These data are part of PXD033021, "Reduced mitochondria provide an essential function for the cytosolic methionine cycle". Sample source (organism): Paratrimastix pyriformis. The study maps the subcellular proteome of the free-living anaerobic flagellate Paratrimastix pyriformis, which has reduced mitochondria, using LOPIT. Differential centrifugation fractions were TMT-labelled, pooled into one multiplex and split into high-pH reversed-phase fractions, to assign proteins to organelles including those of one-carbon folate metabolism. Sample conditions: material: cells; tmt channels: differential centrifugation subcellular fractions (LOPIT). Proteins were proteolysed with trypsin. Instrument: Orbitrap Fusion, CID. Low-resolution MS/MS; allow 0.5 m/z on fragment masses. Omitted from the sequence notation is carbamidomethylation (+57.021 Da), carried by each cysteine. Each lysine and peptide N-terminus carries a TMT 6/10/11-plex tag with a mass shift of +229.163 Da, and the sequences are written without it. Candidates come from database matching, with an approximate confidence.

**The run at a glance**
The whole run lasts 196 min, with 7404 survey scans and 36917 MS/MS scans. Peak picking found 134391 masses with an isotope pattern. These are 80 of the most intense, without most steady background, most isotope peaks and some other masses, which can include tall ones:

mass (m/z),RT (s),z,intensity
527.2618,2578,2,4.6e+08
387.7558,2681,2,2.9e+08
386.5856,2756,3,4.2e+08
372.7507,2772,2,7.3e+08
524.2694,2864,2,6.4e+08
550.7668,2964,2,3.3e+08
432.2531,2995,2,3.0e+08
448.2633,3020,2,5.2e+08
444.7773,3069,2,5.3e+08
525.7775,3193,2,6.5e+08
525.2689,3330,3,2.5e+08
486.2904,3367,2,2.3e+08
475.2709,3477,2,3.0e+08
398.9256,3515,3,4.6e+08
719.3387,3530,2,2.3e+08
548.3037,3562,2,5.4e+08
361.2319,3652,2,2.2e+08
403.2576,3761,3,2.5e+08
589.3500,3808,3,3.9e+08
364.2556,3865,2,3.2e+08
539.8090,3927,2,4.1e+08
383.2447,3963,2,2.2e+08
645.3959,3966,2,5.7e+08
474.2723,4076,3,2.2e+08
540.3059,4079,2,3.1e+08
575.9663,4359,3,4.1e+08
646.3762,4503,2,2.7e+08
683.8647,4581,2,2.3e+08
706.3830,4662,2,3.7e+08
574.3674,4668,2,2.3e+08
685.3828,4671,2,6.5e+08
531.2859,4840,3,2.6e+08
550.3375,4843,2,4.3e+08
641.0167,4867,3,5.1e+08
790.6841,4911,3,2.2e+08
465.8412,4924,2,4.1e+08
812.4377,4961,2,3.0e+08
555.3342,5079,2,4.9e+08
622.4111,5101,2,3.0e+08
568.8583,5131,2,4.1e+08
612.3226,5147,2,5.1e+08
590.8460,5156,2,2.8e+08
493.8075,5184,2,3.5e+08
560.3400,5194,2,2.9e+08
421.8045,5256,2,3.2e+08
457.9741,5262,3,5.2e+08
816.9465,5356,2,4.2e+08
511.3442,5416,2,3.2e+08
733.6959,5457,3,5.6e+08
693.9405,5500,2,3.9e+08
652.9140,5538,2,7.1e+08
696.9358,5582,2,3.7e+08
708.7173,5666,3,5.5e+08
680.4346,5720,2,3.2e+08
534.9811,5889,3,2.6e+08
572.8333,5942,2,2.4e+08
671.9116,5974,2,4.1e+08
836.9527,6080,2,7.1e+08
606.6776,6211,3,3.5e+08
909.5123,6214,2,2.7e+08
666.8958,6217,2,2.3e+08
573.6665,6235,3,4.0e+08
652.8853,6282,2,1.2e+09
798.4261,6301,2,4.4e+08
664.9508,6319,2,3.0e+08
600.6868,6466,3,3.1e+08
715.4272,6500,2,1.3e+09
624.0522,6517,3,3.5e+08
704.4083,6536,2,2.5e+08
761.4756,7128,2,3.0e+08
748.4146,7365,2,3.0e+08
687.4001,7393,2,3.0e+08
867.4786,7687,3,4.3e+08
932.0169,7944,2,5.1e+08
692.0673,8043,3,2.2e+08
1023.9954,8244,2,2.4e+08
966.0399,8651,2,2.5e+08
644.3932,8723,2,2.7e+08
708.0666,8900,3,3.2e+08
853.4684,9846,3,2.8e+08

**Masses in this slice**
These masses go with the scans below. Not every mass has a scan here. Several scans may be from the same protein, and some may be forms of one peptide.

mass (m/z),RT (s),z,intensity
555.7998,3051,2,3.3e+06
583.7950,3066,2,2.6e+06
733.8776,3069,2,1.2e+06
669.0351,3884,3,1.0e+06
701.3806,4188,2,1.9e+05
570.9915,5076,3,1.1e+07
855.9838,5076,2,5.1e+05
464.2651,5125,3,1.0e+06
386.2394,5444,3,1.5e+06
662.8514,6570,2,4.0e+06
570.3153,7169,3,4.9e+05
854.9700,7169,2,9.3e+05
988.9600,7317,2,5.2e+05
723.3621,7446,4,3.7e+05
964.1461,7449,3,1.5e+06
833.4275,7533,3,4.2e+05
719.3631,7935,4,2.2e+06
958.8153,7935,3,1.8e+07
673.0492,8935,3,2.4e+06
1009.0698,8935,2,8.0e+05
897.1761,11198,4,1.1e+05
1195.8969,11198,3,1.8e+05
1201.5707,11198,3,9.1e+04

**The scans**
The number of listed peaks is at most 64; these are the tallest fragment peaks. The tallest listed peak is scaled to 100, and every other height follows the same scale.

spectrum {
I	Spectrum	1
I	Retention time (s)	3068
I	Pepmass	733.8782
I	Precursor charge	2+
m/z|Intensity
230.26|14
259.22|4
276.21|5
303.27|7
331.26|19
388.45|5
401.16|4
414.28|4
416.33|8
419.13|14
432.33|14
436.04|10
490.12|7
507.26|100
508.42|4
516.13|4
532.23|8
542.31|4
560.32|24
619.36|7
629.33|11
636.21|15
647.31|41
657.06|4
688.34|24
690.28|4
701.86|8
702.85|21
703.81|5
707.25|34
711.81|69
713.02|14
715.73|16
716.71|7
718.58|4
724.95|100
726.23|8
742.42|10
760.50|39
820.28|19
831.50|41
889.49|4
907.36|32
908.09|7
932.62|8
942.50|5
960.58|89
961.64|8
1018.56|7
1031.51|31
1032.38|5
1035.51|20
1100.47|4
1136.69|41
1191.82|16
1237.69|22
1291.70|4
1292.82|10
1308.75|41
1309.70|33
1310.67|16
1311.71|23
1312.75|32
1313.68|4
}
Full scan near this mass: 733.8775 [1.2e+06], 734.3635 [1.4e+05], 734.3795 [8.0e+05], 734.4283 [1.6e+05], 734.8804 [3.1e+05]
Identified fragments: 276.21 -> y2 | 436.04 -> y3 | 507.26 -> y4 | 636.21 -> y5 | 707.25 -> y6 | 820.28 -> y7 | 907.36 -> y8 | 1035.51 -> y9 | 1136.69 -> y10 | 331.26 -> b1 | 432.33 -> b2 | 560.32 -> b3 | 647.31 -> b4 | 760.50 -> b5 | 831.50 -> b6 | 960.58 -> b7 | 1031.51 -> b8 | 1191.82 -> b9 | 1292.82 -> b10 | 259.22 -> y2-NH3 | 419.13 -> y3-NH3 | 490.12 -> y4-NH3 | 690.28 -> y6-NH3 | 889.49 -> y8-H2O | 1018.56 -> y9-NH3 | 414.28 -> b2-H2O | 542.31 -> b3-H2O | 629.33 -> b4-H2O | 742.42 -> b5-H2O | 942.50 -> b7-H2O | 303.27 -> a1 | 532.23 -> a3 | 932.62 -> a7 | 724.95 -> p-H2O++ | 508.42 -> y4 isotope | 961.64 -> b7 isotope | 1032.38 -> b8 isotope
Possible sequences: {"TTQSIAEACTR": "confident"}
Protein: V-type proton ATPase subunit (PAPYR_3653, A0ABQ8UM46)

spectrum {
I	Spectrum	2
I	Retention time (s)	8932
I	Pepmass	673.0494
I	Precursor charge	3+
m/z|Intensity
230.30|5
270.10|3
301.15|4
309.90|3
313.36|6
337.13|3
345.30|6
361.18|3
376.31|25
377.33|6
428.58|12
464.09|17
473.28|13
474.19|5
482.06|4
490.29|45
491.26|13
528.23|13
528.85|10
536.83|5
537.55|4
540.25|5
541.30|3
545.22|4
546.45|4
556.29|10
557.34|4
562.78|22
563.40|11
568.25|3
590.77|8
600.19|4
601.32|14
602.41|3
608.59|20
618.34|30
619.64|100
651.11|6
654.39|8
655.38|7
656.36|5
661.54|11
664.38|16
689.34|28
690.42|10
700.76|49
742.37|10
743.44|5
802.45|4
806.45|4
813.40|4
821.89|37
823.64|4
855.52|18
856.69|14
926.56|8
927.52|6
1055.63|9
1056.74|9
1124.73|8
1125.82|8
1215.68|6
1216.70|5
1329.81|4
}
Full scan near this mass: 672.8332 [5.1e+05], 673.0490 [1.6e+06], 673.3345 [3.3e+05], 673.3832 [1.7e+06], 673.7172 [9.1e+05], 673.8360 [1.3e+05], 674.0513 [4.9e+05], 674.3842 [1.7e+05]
Identified fragments: 376.31 -> y1 | 490.29 -> y2 | 618.34 -> y3 | 689.34 -> y4 | 345.30 -> y4++ | 802.45 -> y5 | 546.45 -> y7++ | 556.29 -> b3 | 742.37 -> b4 | 855.52 -> b5 | 926.56 -> b6 | 464.09 -> b6++ | 1055.63 -> b7 | 528.23 -> b7++ | 1215.68 -> b8 | 608.59 -> b8++ | 700.76 -> b10++ | 821.89 -> b12++ | 601.32 -> y3-NH3 | 377.33 -> y1 isotope | 491.26 -> y2 isotope | 557.34 -> b3 isotope | 602.41 -> y3-NH3 isotope | 690.42 -> y4 isotope | 743.44 -> b4 isotope | 1216.70 -> b8 isotope
Possible sequences: {"NIVWIAECIAQNK": "confident"}
Protein: V-type proton ATPase subunit (PAPYR_3653, A0ABQ8UM46)

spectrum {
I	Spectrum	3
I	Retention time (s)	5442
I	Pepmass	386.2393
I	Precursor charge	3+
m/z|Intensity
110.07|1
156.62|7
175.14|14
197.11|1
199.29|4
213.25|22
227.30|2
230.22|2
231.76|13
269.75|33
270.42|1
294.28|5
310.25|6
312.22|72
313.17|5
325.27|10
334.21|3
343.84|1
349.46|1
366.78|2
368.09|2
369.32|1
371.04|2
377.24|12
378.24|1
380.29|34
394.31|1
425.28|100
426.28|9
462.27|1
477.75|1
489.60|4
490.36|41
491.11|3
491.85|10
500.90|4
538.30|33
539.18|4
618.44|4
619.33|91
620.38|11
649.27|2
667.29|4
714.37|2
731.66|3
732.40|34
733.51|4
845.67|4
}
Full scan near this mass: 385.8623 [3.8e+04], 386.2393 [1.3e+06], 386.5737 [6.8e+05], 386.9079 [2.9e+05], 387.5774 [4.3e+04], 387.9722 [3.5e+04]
Identified fragments: 175.14 -> y1 | 312.22 -> y2 | 156.62 -> y2++ | 425.28 -> y3 | 213.25 -> y3++ | 538.30 -> y4 | 269.75 -> y4++ | 667.29 -> y5 | 334.21 -> y5++ | 377.24 -> b1 | 490.36 -> b2 | 619.33 -> b3 | 732.40 -> b4 | 366.78 -> b4++ | 845.67 -> b5 | 491.85 -> b6++ | 325.27 -> y5-H2O++ | 380.29 -> p-H2O+++ | 110.07 -> immonium H | 378.24 -> b1 isotope | 426.28 -> y3 isotope | 539.18 -> y4 isotope | 620.38 -> b3 isotope | 733.51 -> b4 isotope
Possible sequences: {"FIEILHR": "confident"}
Protein: tRNA pseudouridine synthase A (PAPYR_9914, A0ABQ8U9Z4)

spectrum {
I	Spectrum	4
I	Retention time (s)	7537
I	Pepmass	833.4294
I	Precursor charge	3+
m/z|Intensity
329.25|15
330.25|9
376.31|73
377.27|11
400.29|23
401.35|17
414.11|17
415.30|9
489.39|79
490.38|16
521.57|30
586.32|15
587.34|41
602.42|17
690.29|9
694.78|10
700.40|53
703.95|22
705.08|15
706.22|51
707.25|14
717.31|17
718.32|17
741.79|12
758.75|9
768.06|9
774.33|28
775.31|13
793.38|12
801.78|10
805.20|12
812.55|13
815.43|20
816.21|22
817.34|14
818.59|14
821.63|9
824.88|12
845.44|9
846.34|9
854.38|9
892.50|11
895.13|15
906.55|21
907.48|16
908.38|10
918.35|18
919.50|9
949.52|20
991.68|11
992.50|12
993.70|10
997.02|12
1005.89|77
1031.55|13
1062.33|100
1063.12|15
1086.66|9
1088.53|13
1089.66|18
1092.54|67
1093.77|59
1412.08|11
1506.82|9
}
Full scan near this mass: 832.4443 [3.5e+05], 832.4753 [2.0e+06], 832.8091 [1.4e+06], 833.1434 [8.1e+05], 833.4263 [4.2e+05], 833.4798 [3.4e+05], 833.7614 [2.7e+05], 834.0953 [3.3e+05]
Identified fragments: 376.31 -> y1 | 489.39 -> y2 | 602.42 -> y3 | 992.50 -> y7 | 703.95 -> y11++ | 793.38 -> b4 | 906.55 -> b5 | 1092.54 -> b7 | 1506.82 -> b11 | 1005.89 -> b16++ | 1062.33 -> b17++ | 490.38 -> y2 isotope
Possible sequences: {"FCQQLGEPTSESMGDILK": "confident"}
Protein: V-type proton ATPase subunit (PAPYR_3653, A0ABQ8UM46)

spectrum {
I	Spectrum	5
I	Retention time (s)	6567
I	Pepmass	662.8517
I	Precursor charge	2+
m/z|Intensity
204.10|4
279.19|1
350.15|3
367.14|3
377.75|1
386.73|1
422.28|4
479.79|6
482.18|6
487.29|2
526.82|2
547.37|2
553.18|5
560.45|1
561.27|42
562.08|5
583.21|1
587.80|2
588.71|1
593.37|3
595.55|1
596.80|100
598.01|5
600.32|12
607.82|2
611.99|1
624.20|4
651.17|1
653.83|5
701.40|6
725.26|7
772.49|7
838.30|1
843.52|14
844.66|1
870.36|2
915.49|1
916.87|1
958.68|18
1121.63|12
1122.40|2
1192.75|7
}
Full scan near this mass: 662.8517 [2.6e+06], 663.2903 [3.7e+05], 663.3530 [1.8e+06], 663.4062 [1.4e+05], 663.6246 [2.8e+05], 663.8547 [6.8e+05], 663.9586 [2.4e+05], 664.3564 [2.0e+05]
Identified fragments: 204.10 -> y2 | 367.14 -> y3 | 482.18 -> y4 | 553.18 -> y5 | 624.20 -> y6 | 725.26 -> y7 | 487.29 -> b3 | 600.32 -> b4 | 701.40 -> b5 | 772.49 -> b6 | 843.52 -> b7 | 958.68 -> b8 | 1121.63 -> b9 | 1192.75 -> b10 | 350.15 -> y3-NH3 | 653.83 -> p-H2O++ | 844.66 -> b7 isotope
Possible sequences: {"SGLLTAADYAN": "confident"}
Protein: V-type proton ATPase subunit (PAPYR_3653, A0ABQ8UM46)

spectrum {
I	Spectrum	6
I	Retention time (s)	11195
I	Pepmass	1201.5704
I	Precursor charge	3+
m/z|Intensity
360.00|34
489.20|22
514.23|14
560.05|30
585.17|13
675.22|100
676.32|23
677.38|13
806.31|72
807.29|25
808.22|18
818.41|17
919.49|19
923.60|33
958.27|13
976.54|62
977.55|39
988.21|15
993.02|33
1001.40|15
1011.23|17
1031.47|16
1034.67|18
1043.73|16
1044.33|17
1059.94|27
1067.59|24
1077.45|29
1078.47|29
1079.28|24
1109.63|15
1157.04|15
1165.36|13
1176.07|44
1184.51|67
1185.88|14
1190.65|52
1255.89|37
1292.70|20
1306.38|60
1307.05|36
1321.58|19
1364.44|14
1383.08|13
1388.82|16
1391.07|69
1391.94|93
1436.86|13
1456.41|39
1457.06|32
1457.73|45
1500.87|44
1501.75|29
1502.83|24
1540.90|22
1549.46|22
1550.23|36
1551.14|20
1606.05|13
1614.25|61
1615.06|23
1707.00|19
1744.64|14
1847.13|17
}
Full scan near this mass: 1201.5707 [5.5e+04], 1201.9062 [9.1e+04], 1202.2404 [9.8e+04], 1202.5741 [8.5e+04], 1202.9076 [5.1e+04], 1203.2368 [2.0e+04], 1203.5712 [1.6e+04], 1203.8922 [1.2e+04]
Identified fragments: 360.00 -> y3 | 489.20 -> y4 | 560.05 -> y5 | 675.22 -> y6 | 806.31 -> y7 | 919.49 -> y8 | 976.54 -> y9 | 1077.45 -> y10 | 1190.65 -> y11 | 1321.58 -> y12 | 514.23 -> b3 | 585.17 -> b4 | 1031.47 -> b8 | 1500.87 -> b12 | 1744.64 -> b14 | 923.60 -> b15++ | 1001.40 -> b17-H2O++ | 676.32 -> y6 isotope | 807.29 -> y7 isotope | 977.55 -> y9 isotope | 1501.75 -> b12 isotope
Possible sequences: {"NVAATMDVDQLIEDTSSM(+15.99)NMLTGLMDAEANR with an M+1 precursor": "likely", "NVAATMDVDQLIEDTSSMNM(+15.99)LTGLMDAEANR with an M+1 precursor": "unlikely", "NVAATMDVDQLIEDTSSM(+15.99)N(+0.98)MLTGLMDAEANR": "unlikely"}
Protein: SPFH/Band 7/PHB domain protein (PAPYR_7212, A0ABQ8UFV8)

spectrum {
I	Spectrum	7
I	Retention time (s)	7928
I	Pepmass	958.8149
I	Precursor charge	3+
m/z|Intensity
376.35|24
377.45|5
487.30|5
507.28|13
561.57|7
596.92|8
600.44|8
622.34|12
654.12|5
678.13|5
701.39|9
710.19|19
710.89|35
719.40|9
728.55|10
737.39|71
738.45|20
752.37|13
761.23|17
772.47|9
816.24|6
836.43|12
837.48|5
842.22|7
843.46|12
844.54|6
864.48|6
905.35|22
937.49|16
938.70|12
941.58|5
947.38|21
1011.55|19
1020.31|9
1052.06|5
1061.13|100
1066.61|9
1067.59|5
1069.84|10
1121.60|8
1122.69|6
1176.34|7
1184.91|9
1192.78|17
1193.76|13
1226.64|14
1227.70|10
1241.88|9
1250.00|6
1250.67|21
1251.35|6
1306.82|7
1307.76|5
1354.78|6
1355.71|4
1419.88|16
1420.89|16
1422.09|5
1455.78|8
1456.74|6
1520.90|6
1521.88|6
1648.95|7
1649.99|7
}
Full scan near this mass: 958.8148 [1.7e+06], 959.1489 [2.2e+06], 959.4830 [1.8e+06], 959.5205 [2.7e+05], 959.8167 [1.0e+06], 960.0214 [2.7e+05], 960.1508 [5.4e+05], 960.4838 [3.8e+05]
Relative to scan 5, this peptide measures about 1549.73 Da heavier. The peaks in common include scan 5's b3, b4, b5, b6, b7, b9 and b10.
Identified fragments: 376.35 -> y1 | 507.28 -> y2 | 622.34 -> y3 | 737.39 -> y4 | 836.43 -> y5 | 937.49 -> y6 | 1066.61 -> y7 | 1226.64 -> y8 | 1354.78 -> y9 | 1455.78 -> y10 | 728.55 -> y10++ | 842.22 -> y12++ | 1052.06 -> y16++ | 1251.35 -> y20++ | 487.30 -> b3 | 600.44 -> b4 | 701.39 -> b5 | 772.47 -> b6 | 843.46 -> b7 | 1121.60 -> b9 | 1192.78 -> b10 | 1306.82 -> b11 | 654.12 -> b11++ | 1419.88 -> b12 | 710.89 -> b12++ | 1520.90 -> b13 | 761.23 -> b13++ | 1648.95 -> b14 | 905.35 -> b15++ | 1020.31 -> b17++ | 1069.84 -> b18++ | 1184.91 -> b20++ | 1250.00 -> b21++ | 719.40 -> y4-H2O | 377.45 -> y1 isotope | 738.45 -> y4 isotope | 837.48 -> y5 isotope | 844.54 -> b7 isotope | 1067.59 -> y7 isotope | 1122.69 -> b9 isotope | 1193.76 -> b10 isotope | 1227.70 -> y8 isotope | 1307.76 -> b11 isotope | 1355.71 -> y9 isotope | 1420.89 -> b12 isotope | 1456.74 -> y10 isotope | 1521.88 -> b13 isotope | 1649.99 -> b14 isotope
Possible sequences: {"SGLLTAADYANLTQCETVDDMK": "confident"}
Protein: V-type proton ATPase subunit (PAPYR_3653, A0ABQ8UM46)

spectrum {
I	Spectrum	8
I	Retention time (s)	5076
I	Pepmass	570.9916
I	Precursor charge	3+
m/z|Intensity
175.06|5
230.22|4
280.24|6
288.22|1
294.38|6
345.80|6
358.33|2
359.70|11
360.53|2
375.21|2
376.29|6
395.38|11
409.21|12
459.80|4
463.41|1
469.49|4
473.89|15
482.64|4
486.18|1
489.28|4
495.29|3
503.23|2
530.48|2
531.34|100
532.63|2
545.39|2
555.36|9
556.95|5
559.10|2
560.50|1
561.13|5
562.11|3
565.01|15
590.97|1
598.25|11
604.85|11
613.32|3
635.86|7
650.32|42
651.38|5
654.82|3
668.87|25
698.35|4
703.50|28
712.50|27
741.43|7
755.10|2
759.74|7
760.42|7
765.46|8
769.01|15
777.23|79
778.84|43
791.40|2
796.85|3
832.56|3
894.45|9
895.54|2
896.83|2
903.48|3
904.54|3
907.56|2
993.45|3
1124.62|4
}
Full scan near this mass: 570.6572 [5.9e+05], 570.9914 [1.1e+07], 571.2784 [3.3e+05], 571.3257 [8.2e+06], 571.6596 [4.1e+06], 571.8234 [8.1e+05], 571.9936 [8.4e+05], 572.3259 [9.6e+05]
Identified fragments: 175.06 -> y1 | 288.22 -> y2 | 375.21 -> y3 | 503.23 -> y4 | 650.32 -> y5 | 765.46 -> y6 | 894.45 -> y7 | 993.45 -> y8 | 1124.62 -> y9 | 294.38 -> b1++ | 359.70 -> b2++ | 409.21 -> b3++ | 473.89 -> b4++ | 531.34 -> b5++ | 604.85 -> b6++ | 668.87 -> b7++ | 712.50 -> b8++ | 769.01 -> b9++ | 703.50 -> b8-H2O++ | 565.01 -> p-H2O+++ | 651.38 -> y5 isotope | 895.54 -> y7 isotope
Possible sequences: {"KMVEDFQSLR": "confident"}
Protein: V-type proton ATPase subunit (PAPYR_3653, A0ABQ8UM46)

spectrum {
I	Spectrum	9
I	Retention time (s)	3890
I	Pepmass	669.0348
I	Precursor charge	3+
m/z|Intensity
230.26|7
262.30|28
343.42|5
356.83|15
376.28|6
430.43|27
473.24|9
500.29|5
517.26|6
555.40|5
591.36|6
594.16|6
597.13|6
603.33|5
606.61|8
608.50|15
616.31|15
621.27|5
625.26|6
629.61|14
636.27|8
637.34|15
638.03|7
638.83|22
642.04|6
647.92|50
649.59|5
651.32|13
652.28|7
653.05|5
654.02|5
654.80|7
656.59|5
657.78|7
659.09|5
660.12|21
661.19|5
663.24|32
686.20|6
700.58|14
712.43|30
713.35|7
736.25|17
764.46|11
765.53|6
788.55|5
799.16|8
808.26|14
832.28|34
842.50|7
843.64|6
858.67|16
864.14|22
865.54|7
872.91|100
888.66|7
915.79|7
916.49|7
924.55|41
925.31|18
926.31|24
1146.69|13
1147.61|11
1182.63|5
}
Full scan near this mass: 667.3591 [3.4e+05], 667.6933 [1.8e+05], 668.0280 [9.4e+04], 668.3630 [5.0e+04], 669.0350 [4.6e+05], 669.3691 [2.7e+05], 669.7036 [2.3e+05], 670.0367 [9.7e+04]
Identified fragments: 262.30 -> y2 | 1146.69 -> y12 | 788.55 -> y16++ | 832.28 -> y17++ | 343.42 -> b1 | 430.43 -> b2 | 616.31 -> b4 | 608.50 -> b10++ | 700.58 -> b12++ | 764.46 -> b14++ | 808.26 -> b15++ | 872.91 -> b16++ | 842.50 -> b6-NH3 | 736.25 -> b13++ or y15-H2O++ | 663.24 -> p-H2O+++ | 1147.61 -> y12 isotope
Possible sequences: {"ISSVSRPTSAIAAGSESR": "confident"}
Protein: Uncharacterized protein (PAPYR_11747, A0ABQ8U8M4)

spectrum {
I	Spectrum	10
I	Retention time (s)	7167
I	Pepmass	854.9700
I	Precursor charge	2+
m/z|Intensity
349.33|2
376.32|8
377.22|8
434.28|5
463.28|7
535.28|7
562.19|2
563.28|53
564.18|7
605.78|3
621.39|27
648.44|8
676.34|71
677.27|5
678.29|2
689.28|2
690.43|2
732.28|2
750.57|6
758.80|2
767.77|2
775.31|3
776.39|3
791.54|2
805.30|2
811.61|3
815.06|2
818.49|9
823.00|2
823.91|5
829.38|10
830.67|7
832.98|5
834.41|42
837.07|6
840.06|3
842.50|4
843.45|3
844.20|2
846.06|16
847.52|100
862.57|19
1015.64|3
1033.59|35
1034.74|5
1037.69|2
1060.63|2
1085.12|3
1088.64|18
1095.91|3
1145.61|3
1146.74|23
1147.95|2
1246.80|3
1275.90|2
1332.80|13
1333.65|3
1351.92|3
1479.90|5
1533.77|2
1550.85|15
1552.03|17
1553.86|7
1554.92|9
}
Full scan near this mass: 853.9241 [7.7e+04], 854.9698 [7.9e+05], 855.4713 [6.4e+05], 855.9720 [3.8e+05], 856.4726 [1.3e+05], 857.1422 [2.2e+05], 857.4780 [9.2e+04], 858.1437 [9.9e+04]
Identified fragments: 376.32 -> y1 | 463.28 -> y2 | 621.39 -> y4 | 750.57 -> y5 | 847.52 -> y6 | 1033.59 -> y7 | 1146.74 -> y8 | 1275.90 -> y9 | 1332.80 -> y10 | 434.28 -> b2 | 563.28 -> b3 | 676.34 -> b4 | 862.57 -> b5 | 1088.64 -> b7 | 1145.61 -> b8 | 1246.80 -> b9 | 829.38 -> y6-H2O | 1015.64 -> y7-H2O | 349.33 -> a1 | 535.28 -> a3 | 648.44 -> a4 | 1060.63 -> a7 | 846.06 -> p-H2O++ | 564.18 -> b3 isotope | 677.27 -> b4 isotope | 1034.74 -> y7 isotope
Possible sequences: {"FGELWPEGTSK": "confident"}
Protein: V-type proton ATPase subunit (PAPYR_3653, A0ABQ8UM46)

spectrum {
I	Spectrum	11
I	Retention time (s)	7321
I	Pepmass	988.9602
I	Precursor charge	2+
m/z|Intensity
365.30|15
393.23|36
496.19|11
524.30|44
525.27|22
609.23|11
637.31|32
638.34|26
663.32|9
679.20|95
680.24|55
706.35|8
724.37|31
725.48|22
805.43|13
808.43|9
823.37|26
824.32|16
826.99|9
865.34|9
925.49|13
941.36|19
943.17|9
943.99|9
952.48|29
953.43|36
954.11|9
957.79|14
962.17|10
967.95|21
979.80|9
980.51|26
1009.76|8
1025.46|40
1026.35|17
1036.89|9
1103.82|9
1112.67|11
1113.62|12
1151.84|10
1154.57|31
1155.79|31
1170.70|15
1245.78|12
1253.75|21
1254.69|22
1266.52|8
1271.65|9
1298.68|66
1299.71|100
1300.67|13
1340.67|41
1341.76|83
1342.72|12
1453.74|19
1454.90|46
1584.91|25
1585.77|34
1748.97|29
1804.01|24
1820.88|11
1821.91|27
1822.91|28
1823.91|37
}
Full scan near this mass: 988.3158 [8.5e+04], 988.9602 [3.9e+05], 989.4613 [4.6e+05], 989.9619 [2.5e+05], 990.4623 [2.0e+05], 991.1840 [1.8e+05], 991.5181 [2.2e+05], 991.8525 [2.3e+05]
Identified fragments: 679.20 -> y5 | 808.43 -> y6 | 865.34 -> y7 | 1025.46 -> y8 | 1154.57 -> y9 | 1253.75 -> y10 | 1340.67 -> y11 | 1453.74 -> y12 | 1584.91 -> y13 | 393.23 -> b1 | 524.30 -> b2 | 637.31 -> b3 | 724.37 -> b4 | 823.37 -> b5 | 952.48 -> b6 | 1112.67 -> b7 | 1298.68 -> b9 | 706.35 -> b4-H2O | 805.43 -> b5-H2O | 365.30 -> a1 | 496.19 -> a2 | 609.23 -> a3 | 979.80 -> p-H2O++ | 680.24 -> y5 isotope | 824.32 -> b5 isotope | 1026.35 -> y8 isotope
Possible sequences: {"YMLSVECGEPFMER": "confident"}
Protein: tRNA pseudouridine synthase A (PAPYR_9914, A0ABQ8U9Z4)

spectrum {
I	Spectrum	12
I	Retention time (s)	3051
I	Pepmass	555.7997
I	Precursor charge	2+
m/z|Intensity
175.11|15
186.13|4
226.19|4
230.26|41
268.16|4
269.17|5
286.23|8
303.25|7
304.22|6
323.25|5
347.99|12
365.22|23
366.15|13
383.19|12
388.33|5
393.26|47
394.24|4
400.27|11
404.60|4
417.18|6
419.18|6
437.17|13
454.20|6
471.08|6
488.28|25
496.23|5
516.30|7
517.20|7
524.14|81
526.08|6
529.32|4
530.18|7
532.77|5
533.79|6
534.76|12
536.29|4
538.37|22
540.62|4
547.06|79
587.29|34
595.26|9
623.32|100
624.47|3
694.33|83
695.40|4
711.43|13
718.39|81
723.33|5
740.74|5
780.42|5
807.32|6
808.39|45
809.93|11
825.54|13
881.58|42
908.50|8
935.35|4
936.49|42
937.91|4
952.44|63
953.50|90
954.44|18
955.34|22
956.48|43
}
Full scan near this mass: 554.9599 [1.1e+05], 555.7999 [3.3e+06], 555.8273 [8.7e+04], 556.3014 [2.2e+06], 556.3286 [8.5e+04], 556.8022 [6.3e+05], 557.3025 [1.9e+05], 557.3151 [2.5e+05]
Identified fragments: 175.11 -> y1 | 303.25 -> y2 | 417.18 -> y3 | 488.28 -> y4 | 587.29 -> y5 | 718.39 -> y6 | 393.26 -> b1 | 524.14 -> b2 | 623.32 -> b3 | 694.33 -> b4 | 808.39 -> b5 | 936.49 -> b6 | 286.23 -> y2-NH3 | 400.27 -> y3-NH3 | 365.22 -> a1 | 496.23 -> a2 | 595.26 -> a3 | 780.42 -> a5 | 908.50 -> a6 | 547.06 -> p-H2O++ | 394.24 -> b1 isotope | 624.47 -> b3 isotope | 695.40 -> b4 isotope
Possible sequences: {"YMVANQR": "confident"}
Protein: SPFH/Band 7/PHB domain protein (PAPYR_7212, A0ABQ8UFV8)

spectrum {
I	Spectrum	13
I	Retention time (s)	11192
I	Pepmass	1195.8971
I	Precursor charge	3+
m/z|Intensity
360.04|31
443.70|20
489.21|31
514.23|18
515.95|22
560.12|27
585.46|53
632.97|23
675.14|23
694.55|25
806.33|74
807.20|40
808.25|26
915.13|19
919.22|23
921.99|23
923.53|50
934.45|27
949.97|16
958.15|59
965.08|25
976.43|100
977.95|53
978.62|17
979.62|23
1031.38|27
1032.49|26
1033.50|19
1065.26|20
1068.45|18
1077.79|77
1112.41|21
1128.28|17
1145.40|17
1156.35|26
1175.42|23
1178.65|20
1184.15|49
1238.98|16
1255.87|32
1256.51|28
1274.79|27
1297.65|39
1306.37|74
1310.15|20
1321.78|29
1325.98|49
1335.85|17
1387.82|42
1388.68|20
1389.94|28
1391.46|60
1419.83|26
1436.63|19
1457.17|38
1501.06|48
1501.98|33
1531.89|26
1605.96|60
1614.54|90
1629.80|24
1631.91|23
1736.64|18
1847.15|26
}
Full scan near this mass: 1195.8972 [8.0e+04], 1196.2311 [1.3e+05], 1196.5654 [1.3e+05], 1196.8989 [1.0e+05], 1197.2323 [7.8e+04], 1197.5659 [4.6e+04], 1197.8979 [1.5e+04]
Identified fragments: 360.04 -> y3 | 489.21 -> y4 | 806.33 -> y7 | 976.43 -> y9 | 1077.79 -> y10 | 1321.78 -> y12 | 514.23 -> b3 | 585.46 -> b4 | 1274.79 -> b10 | 1387.82 -> b11 | 694.55 -> b11++ | 1629.80 -> b13 | 923.53 -> b15++ | 958.15 -> b16-H2O++ | 1501.06 -> b12 or y27++ | 807.20 -> y7 isotope | 1388.68 -> b11 isotope
Possible sequences: {"NVAATMDVDQLIEDTSSMNMLTGLMDAEANR": "confident"}
Protein: SPFH/Band 7/PHB domain protein (PAPYR_7212, A0ABQ8UFV8)

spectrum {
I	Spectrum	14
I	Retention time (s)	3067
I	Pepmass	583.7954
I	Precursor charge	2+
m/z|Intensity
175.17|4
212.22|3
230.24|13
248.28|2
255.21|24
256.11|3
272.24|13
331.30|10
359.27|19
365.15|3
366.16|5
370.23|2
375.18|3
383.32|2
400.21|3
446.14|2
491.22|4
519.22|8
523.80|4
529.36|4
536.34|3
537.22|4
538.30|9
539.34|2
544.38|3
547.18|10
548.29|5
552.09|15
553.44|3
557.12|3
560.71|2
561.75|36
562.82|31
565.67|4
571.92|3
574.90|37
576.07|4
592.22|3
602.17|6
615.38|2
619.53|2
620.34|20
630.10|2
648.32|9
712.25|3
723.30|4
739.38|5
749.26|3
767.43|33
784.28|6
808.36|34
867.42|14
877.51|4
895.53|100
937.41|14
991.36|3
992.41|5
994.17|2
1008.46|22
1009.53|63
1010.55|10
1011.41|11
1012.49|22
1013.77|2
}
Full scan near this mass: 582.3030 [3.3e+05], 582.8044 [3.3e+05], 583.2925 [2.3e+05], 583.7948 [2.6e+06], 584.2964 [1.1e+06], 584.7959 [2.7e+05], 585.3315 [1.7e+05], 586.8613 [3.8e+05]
Identified fragments: 175.17 -> y1 | 272.24 -> y2 | 400.21 -> y3 | 547.18 -> y4 | 648.32 -> y5 | 808.36 -> y6 | 359.27 -> b1 | 519.22 -> b2 | 620.34 -> b3 | 767.43 -> b4 | 895.53 -> b5 | 992.41 -> b6 | 255.21 -> y2-NH3 | 383.32 -> y3-NH3 | 529.36 -> y4-H2O | 602.17 -> b3-H2O | 749.26 -> b4-H2O | 877.51 -> b5-H2O | 331.30 -> a1 | 491.22 -> a2 | 592.22 -> a3 | 739.38 -> a4 | 867.42 -> a5 | 574.90 -> p-H2O++ | 548.29 -> y4 isotope
Possible sequences: {"ECTFQPR": "confident"}
Protein: Uncharacterized protein (PAPYR_11747, A0ABQ8U8M4)

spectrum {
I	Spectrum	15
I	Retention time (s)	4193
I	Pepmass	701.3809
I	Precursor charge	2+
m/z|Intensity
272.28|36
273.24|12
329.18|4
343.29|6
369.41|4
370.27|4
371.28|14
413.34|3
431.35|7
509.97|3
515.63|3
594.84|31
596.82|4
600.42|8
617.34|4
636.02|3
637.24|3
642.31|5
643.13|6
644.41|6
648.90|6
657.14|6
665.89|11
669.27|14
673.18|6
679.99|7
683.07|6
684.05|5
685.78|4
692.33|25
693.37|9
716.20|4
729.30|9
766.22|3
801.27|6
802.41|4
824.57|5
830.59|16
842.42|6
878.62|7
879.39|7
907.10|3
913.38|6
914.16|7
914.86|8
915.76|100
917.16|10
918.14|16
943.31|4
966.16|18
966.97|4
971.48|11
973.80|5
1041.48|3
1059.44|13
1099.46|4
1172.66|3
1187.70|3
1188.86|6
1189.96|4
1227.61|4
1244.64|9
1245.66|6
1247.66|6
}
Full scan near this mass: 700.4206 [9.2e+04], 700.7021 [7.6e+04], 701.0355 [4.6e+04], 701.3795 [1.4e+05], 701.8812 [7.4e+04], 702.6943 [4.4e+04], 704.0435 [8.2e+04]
Identified fragments: 431.35 -> y3 | 673.18 -> y5 | 1059.44 -> y8 | 343.29 -> b1 | 600.42 -> b3 | 729.30 -> b4 | 842.42 -> b5 | 971.48 -> b6 | 1099.46 -> b7 | 1227.61 -> b8 | 913.38 -> y7-H2O | 1041.48 -> y8-H2O | 824.57 -> b5-H2O | 692.33 -> p-H2O++
Possible sequences: {"IQEELEQQR": "confident"}
Protein: Uncharacterized protein (PAPYR_11747, A0ABQ8U8M4)

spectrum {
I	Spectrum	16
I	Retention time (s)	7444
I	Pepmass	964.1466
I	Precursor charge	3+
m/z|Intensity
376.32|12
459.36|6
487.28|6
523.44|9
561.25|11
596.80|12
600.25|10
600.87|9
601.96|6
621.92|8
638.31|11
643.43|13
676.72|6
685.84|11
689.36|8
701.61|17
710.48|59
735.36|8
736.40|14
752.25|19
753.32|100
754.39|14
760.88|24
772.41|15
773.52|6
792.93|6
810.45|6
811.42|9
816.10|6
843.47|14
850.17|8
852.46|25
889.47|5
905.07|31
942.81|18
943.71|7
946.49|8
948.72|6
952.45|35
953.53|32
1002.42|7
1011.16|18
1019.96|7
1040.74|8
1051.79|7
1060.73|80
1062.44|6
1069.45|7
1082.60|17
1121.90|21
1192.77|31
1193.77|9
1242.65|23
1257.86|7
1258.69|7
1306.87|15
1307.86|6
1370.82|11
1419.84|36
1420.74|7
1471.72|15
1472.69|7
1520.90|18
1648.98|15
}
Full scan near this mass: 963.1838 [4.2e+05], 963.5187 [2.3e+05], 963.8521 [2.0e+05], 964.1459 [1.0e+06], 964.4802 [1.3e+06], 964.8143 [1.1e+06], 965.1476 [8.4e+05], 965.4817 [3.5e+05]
Against scan 7, this peptide measures about 16.00 Da heavier. The peaks in common include that scan's b12, b12++, b13, b13++, b14, b15++, b17++ and y1. Moved by the same mass: that scan's y2 to 523.44, y3 to 638.31, y4 to 753.32, y5 to 852.46, y6 to 953.53.
Identified fragments: 376.32 -> y1 | 523.44 -> y2 | 638.31 -> y3 | 753.32 -> y4 | 852.46 -> y5 | 953.53 -> y6 | 1082.60 -> y7 | 1242.65 -> y8 | 621.92 -> y8++ | 1370.82 -> y9 | 685.84 -> y9++ | 1471.72 -> y10 | 792.93 -> y11++ | 850.17 -> y12++ | 487.28 -> b3 | 772.41 -> b6 | 843.47 -> b7 | 1192.77 -> b10 | 1306.87 -> b11 | 1419.84 -> b12 | 710.48 -> b12++ | 1520.90 -> b13 | 760.88 -> b13++ | 1648.98 -> b14 | 905.07 -> b15++ | 1019.96 -> b17++ | 735.36 -> y4-H2O | 752.25 -> b13-H2O++ | 816.10 -> b14-H2O++ | 1011.16 -> b17-H2O++ | 459.36 -> a3 | 701.61 -> b5 or b12-H2O++ | 736.40 -> y4-NH3 or y10++ | 754.39 -> y4 isotope | 773.52 -> b6 isotope | 1193.77 -> b10 isotope | 1307.86 -> b11 isotope | 1420.74 -> b12 isotope | 1472.69 -> y10 isotope
Possible sequences: {"SGLLTAADYANLTQCETVDDM(+15.99)K": "confident"}
Protein: V-type proton ATPase subunit (PAPYR_3653, A0ABQ8UM46)

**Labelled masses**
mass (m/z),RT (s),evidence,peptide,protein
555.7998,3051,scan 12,YMVANQR,SPFH/Band 7/PHB domain protein (A0ABQ8UFV8)
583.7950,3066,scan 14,ECTFQPR,Uncharacterized protein (A0ABQ8U8M4)
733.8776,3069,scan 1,TTQSIAEACTR,V-type proton ATPase subunit (A0ABQ8UM46)
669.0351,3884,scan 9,ISSVSRPTSAIAAGSESR,Uncharacterized protein (A0ABQ8U8M4)
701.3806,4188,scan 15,IQEELEQQR,Uncharacterized protein (A0ABQ8U8M4)
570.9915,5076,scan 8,KMVEDFQSLR,V-type proton ATPase subunit (A0ABQ8UM46)
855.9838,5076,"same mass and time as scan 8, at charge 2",KMVEDFQSLR,V-type proton ATPase subunit (A0ABQ8UM46)
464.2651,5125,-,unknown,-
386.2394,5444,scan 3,FIEILHR,tRNA pseudouridine synthase A (A0ABQ8U9Z4)
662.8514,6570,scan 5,SGLLTAADYAN,V-type proton ATPase subunit (A0ABQ8UM46)
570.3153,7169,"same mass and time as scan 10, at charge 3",FGELWPEGTSK,V-type proton ATPase subunit (A0ABQ8UM46)
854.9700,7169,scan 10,FGELWPEGTSK,V-type proton ATPase subunit (A0ABQ8UM46)
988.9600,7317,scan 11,YMLSVECGEPFMER,tRNA pseudouridine synthase A (A0ABQ8U9Z4)
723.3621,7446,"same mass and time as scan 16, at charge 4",SGLLTAADYANLTQCETVDDM(+15.99)K,V-type proton ATPase subunit (A0ABQ8UM46)
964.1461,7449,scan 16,SGLLTAADYANLTQCETVDDM(+15.99)K,V-type proton ATPase subunit (A0ABQ8UM46)
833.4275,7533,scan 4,FCQQLGEPTSESMGDILK,V-type proton ATPase subunit (A0ABQ8UM46)
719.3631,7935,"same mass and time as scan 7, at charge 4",SGLLTAADYANLTQCETVDDMK,V-type proton ATPase subunit (A0ABQ8UM46)
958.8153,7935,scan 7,SGLLTAADYANLTQCETVDDMK,V-type proton ATPase subunit (A0ABQ8UM46)
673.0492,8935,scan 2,NIVWIAECIAQNK,V-type proton ATPase subunit (A0ABQ8UM46)
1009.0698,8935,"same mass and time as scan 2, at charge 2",NIVWIAECIAQNK,V-type proton ATPase subunit (A0ABQ8UM46)
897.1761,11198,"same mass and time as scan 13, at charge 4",NVAATMDVDQLIEDTSSMNMLTGLMDAEANR,SPFH/Band 7/PHB domain protein (A0ABQ8UFV8)
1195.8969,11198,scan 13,NVAATMDVDQLIEDTSSMNMLTGLMDAEANR,SPFH/Band 7/PHB domain protein (A0ABQ8UFV8)
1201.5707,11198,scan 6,NVAATMDVDQLIEDTSSM(+15.99)NMLTGLMDAEANR with an M+1 precursor (modification uncertain),SPFH/Band 7/PHB domain protein (A0ABQ8UFV8)

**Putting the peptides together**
- Scans 1, 2, 4, 5, 7, 8, 10 and 16: 7 peptides of V-type proton ATPase subunit (PAPYR_3653, A0ABQ8UM46). These scans cover residues 20-41, 61-81, 198-215, 286-296 and 369-381 of its 392 residues.
- Scans 3 and 11: 2 peptides of tRNA pseudouridine synthase A (PAPYR_9914, A0ABQ8U9Z4). These scans cover residues 364-370 and 394-407 of its 573 residues.
- Scans 6, 12 and 13: 2 peptides of SPFH/Band 7/PHB domain protein (PAPYR_7212, A0ABQ8UFV8). These scans cover residues 99-105 and 177-207 of its 393 residues.
- Scans 9, 14 and 15: 3 peptides of Uncharacterized protein (PAPYR_11747, A0ABQ8U8M4). These scans cover residues 35-59 and 509-517 of its 597 residues.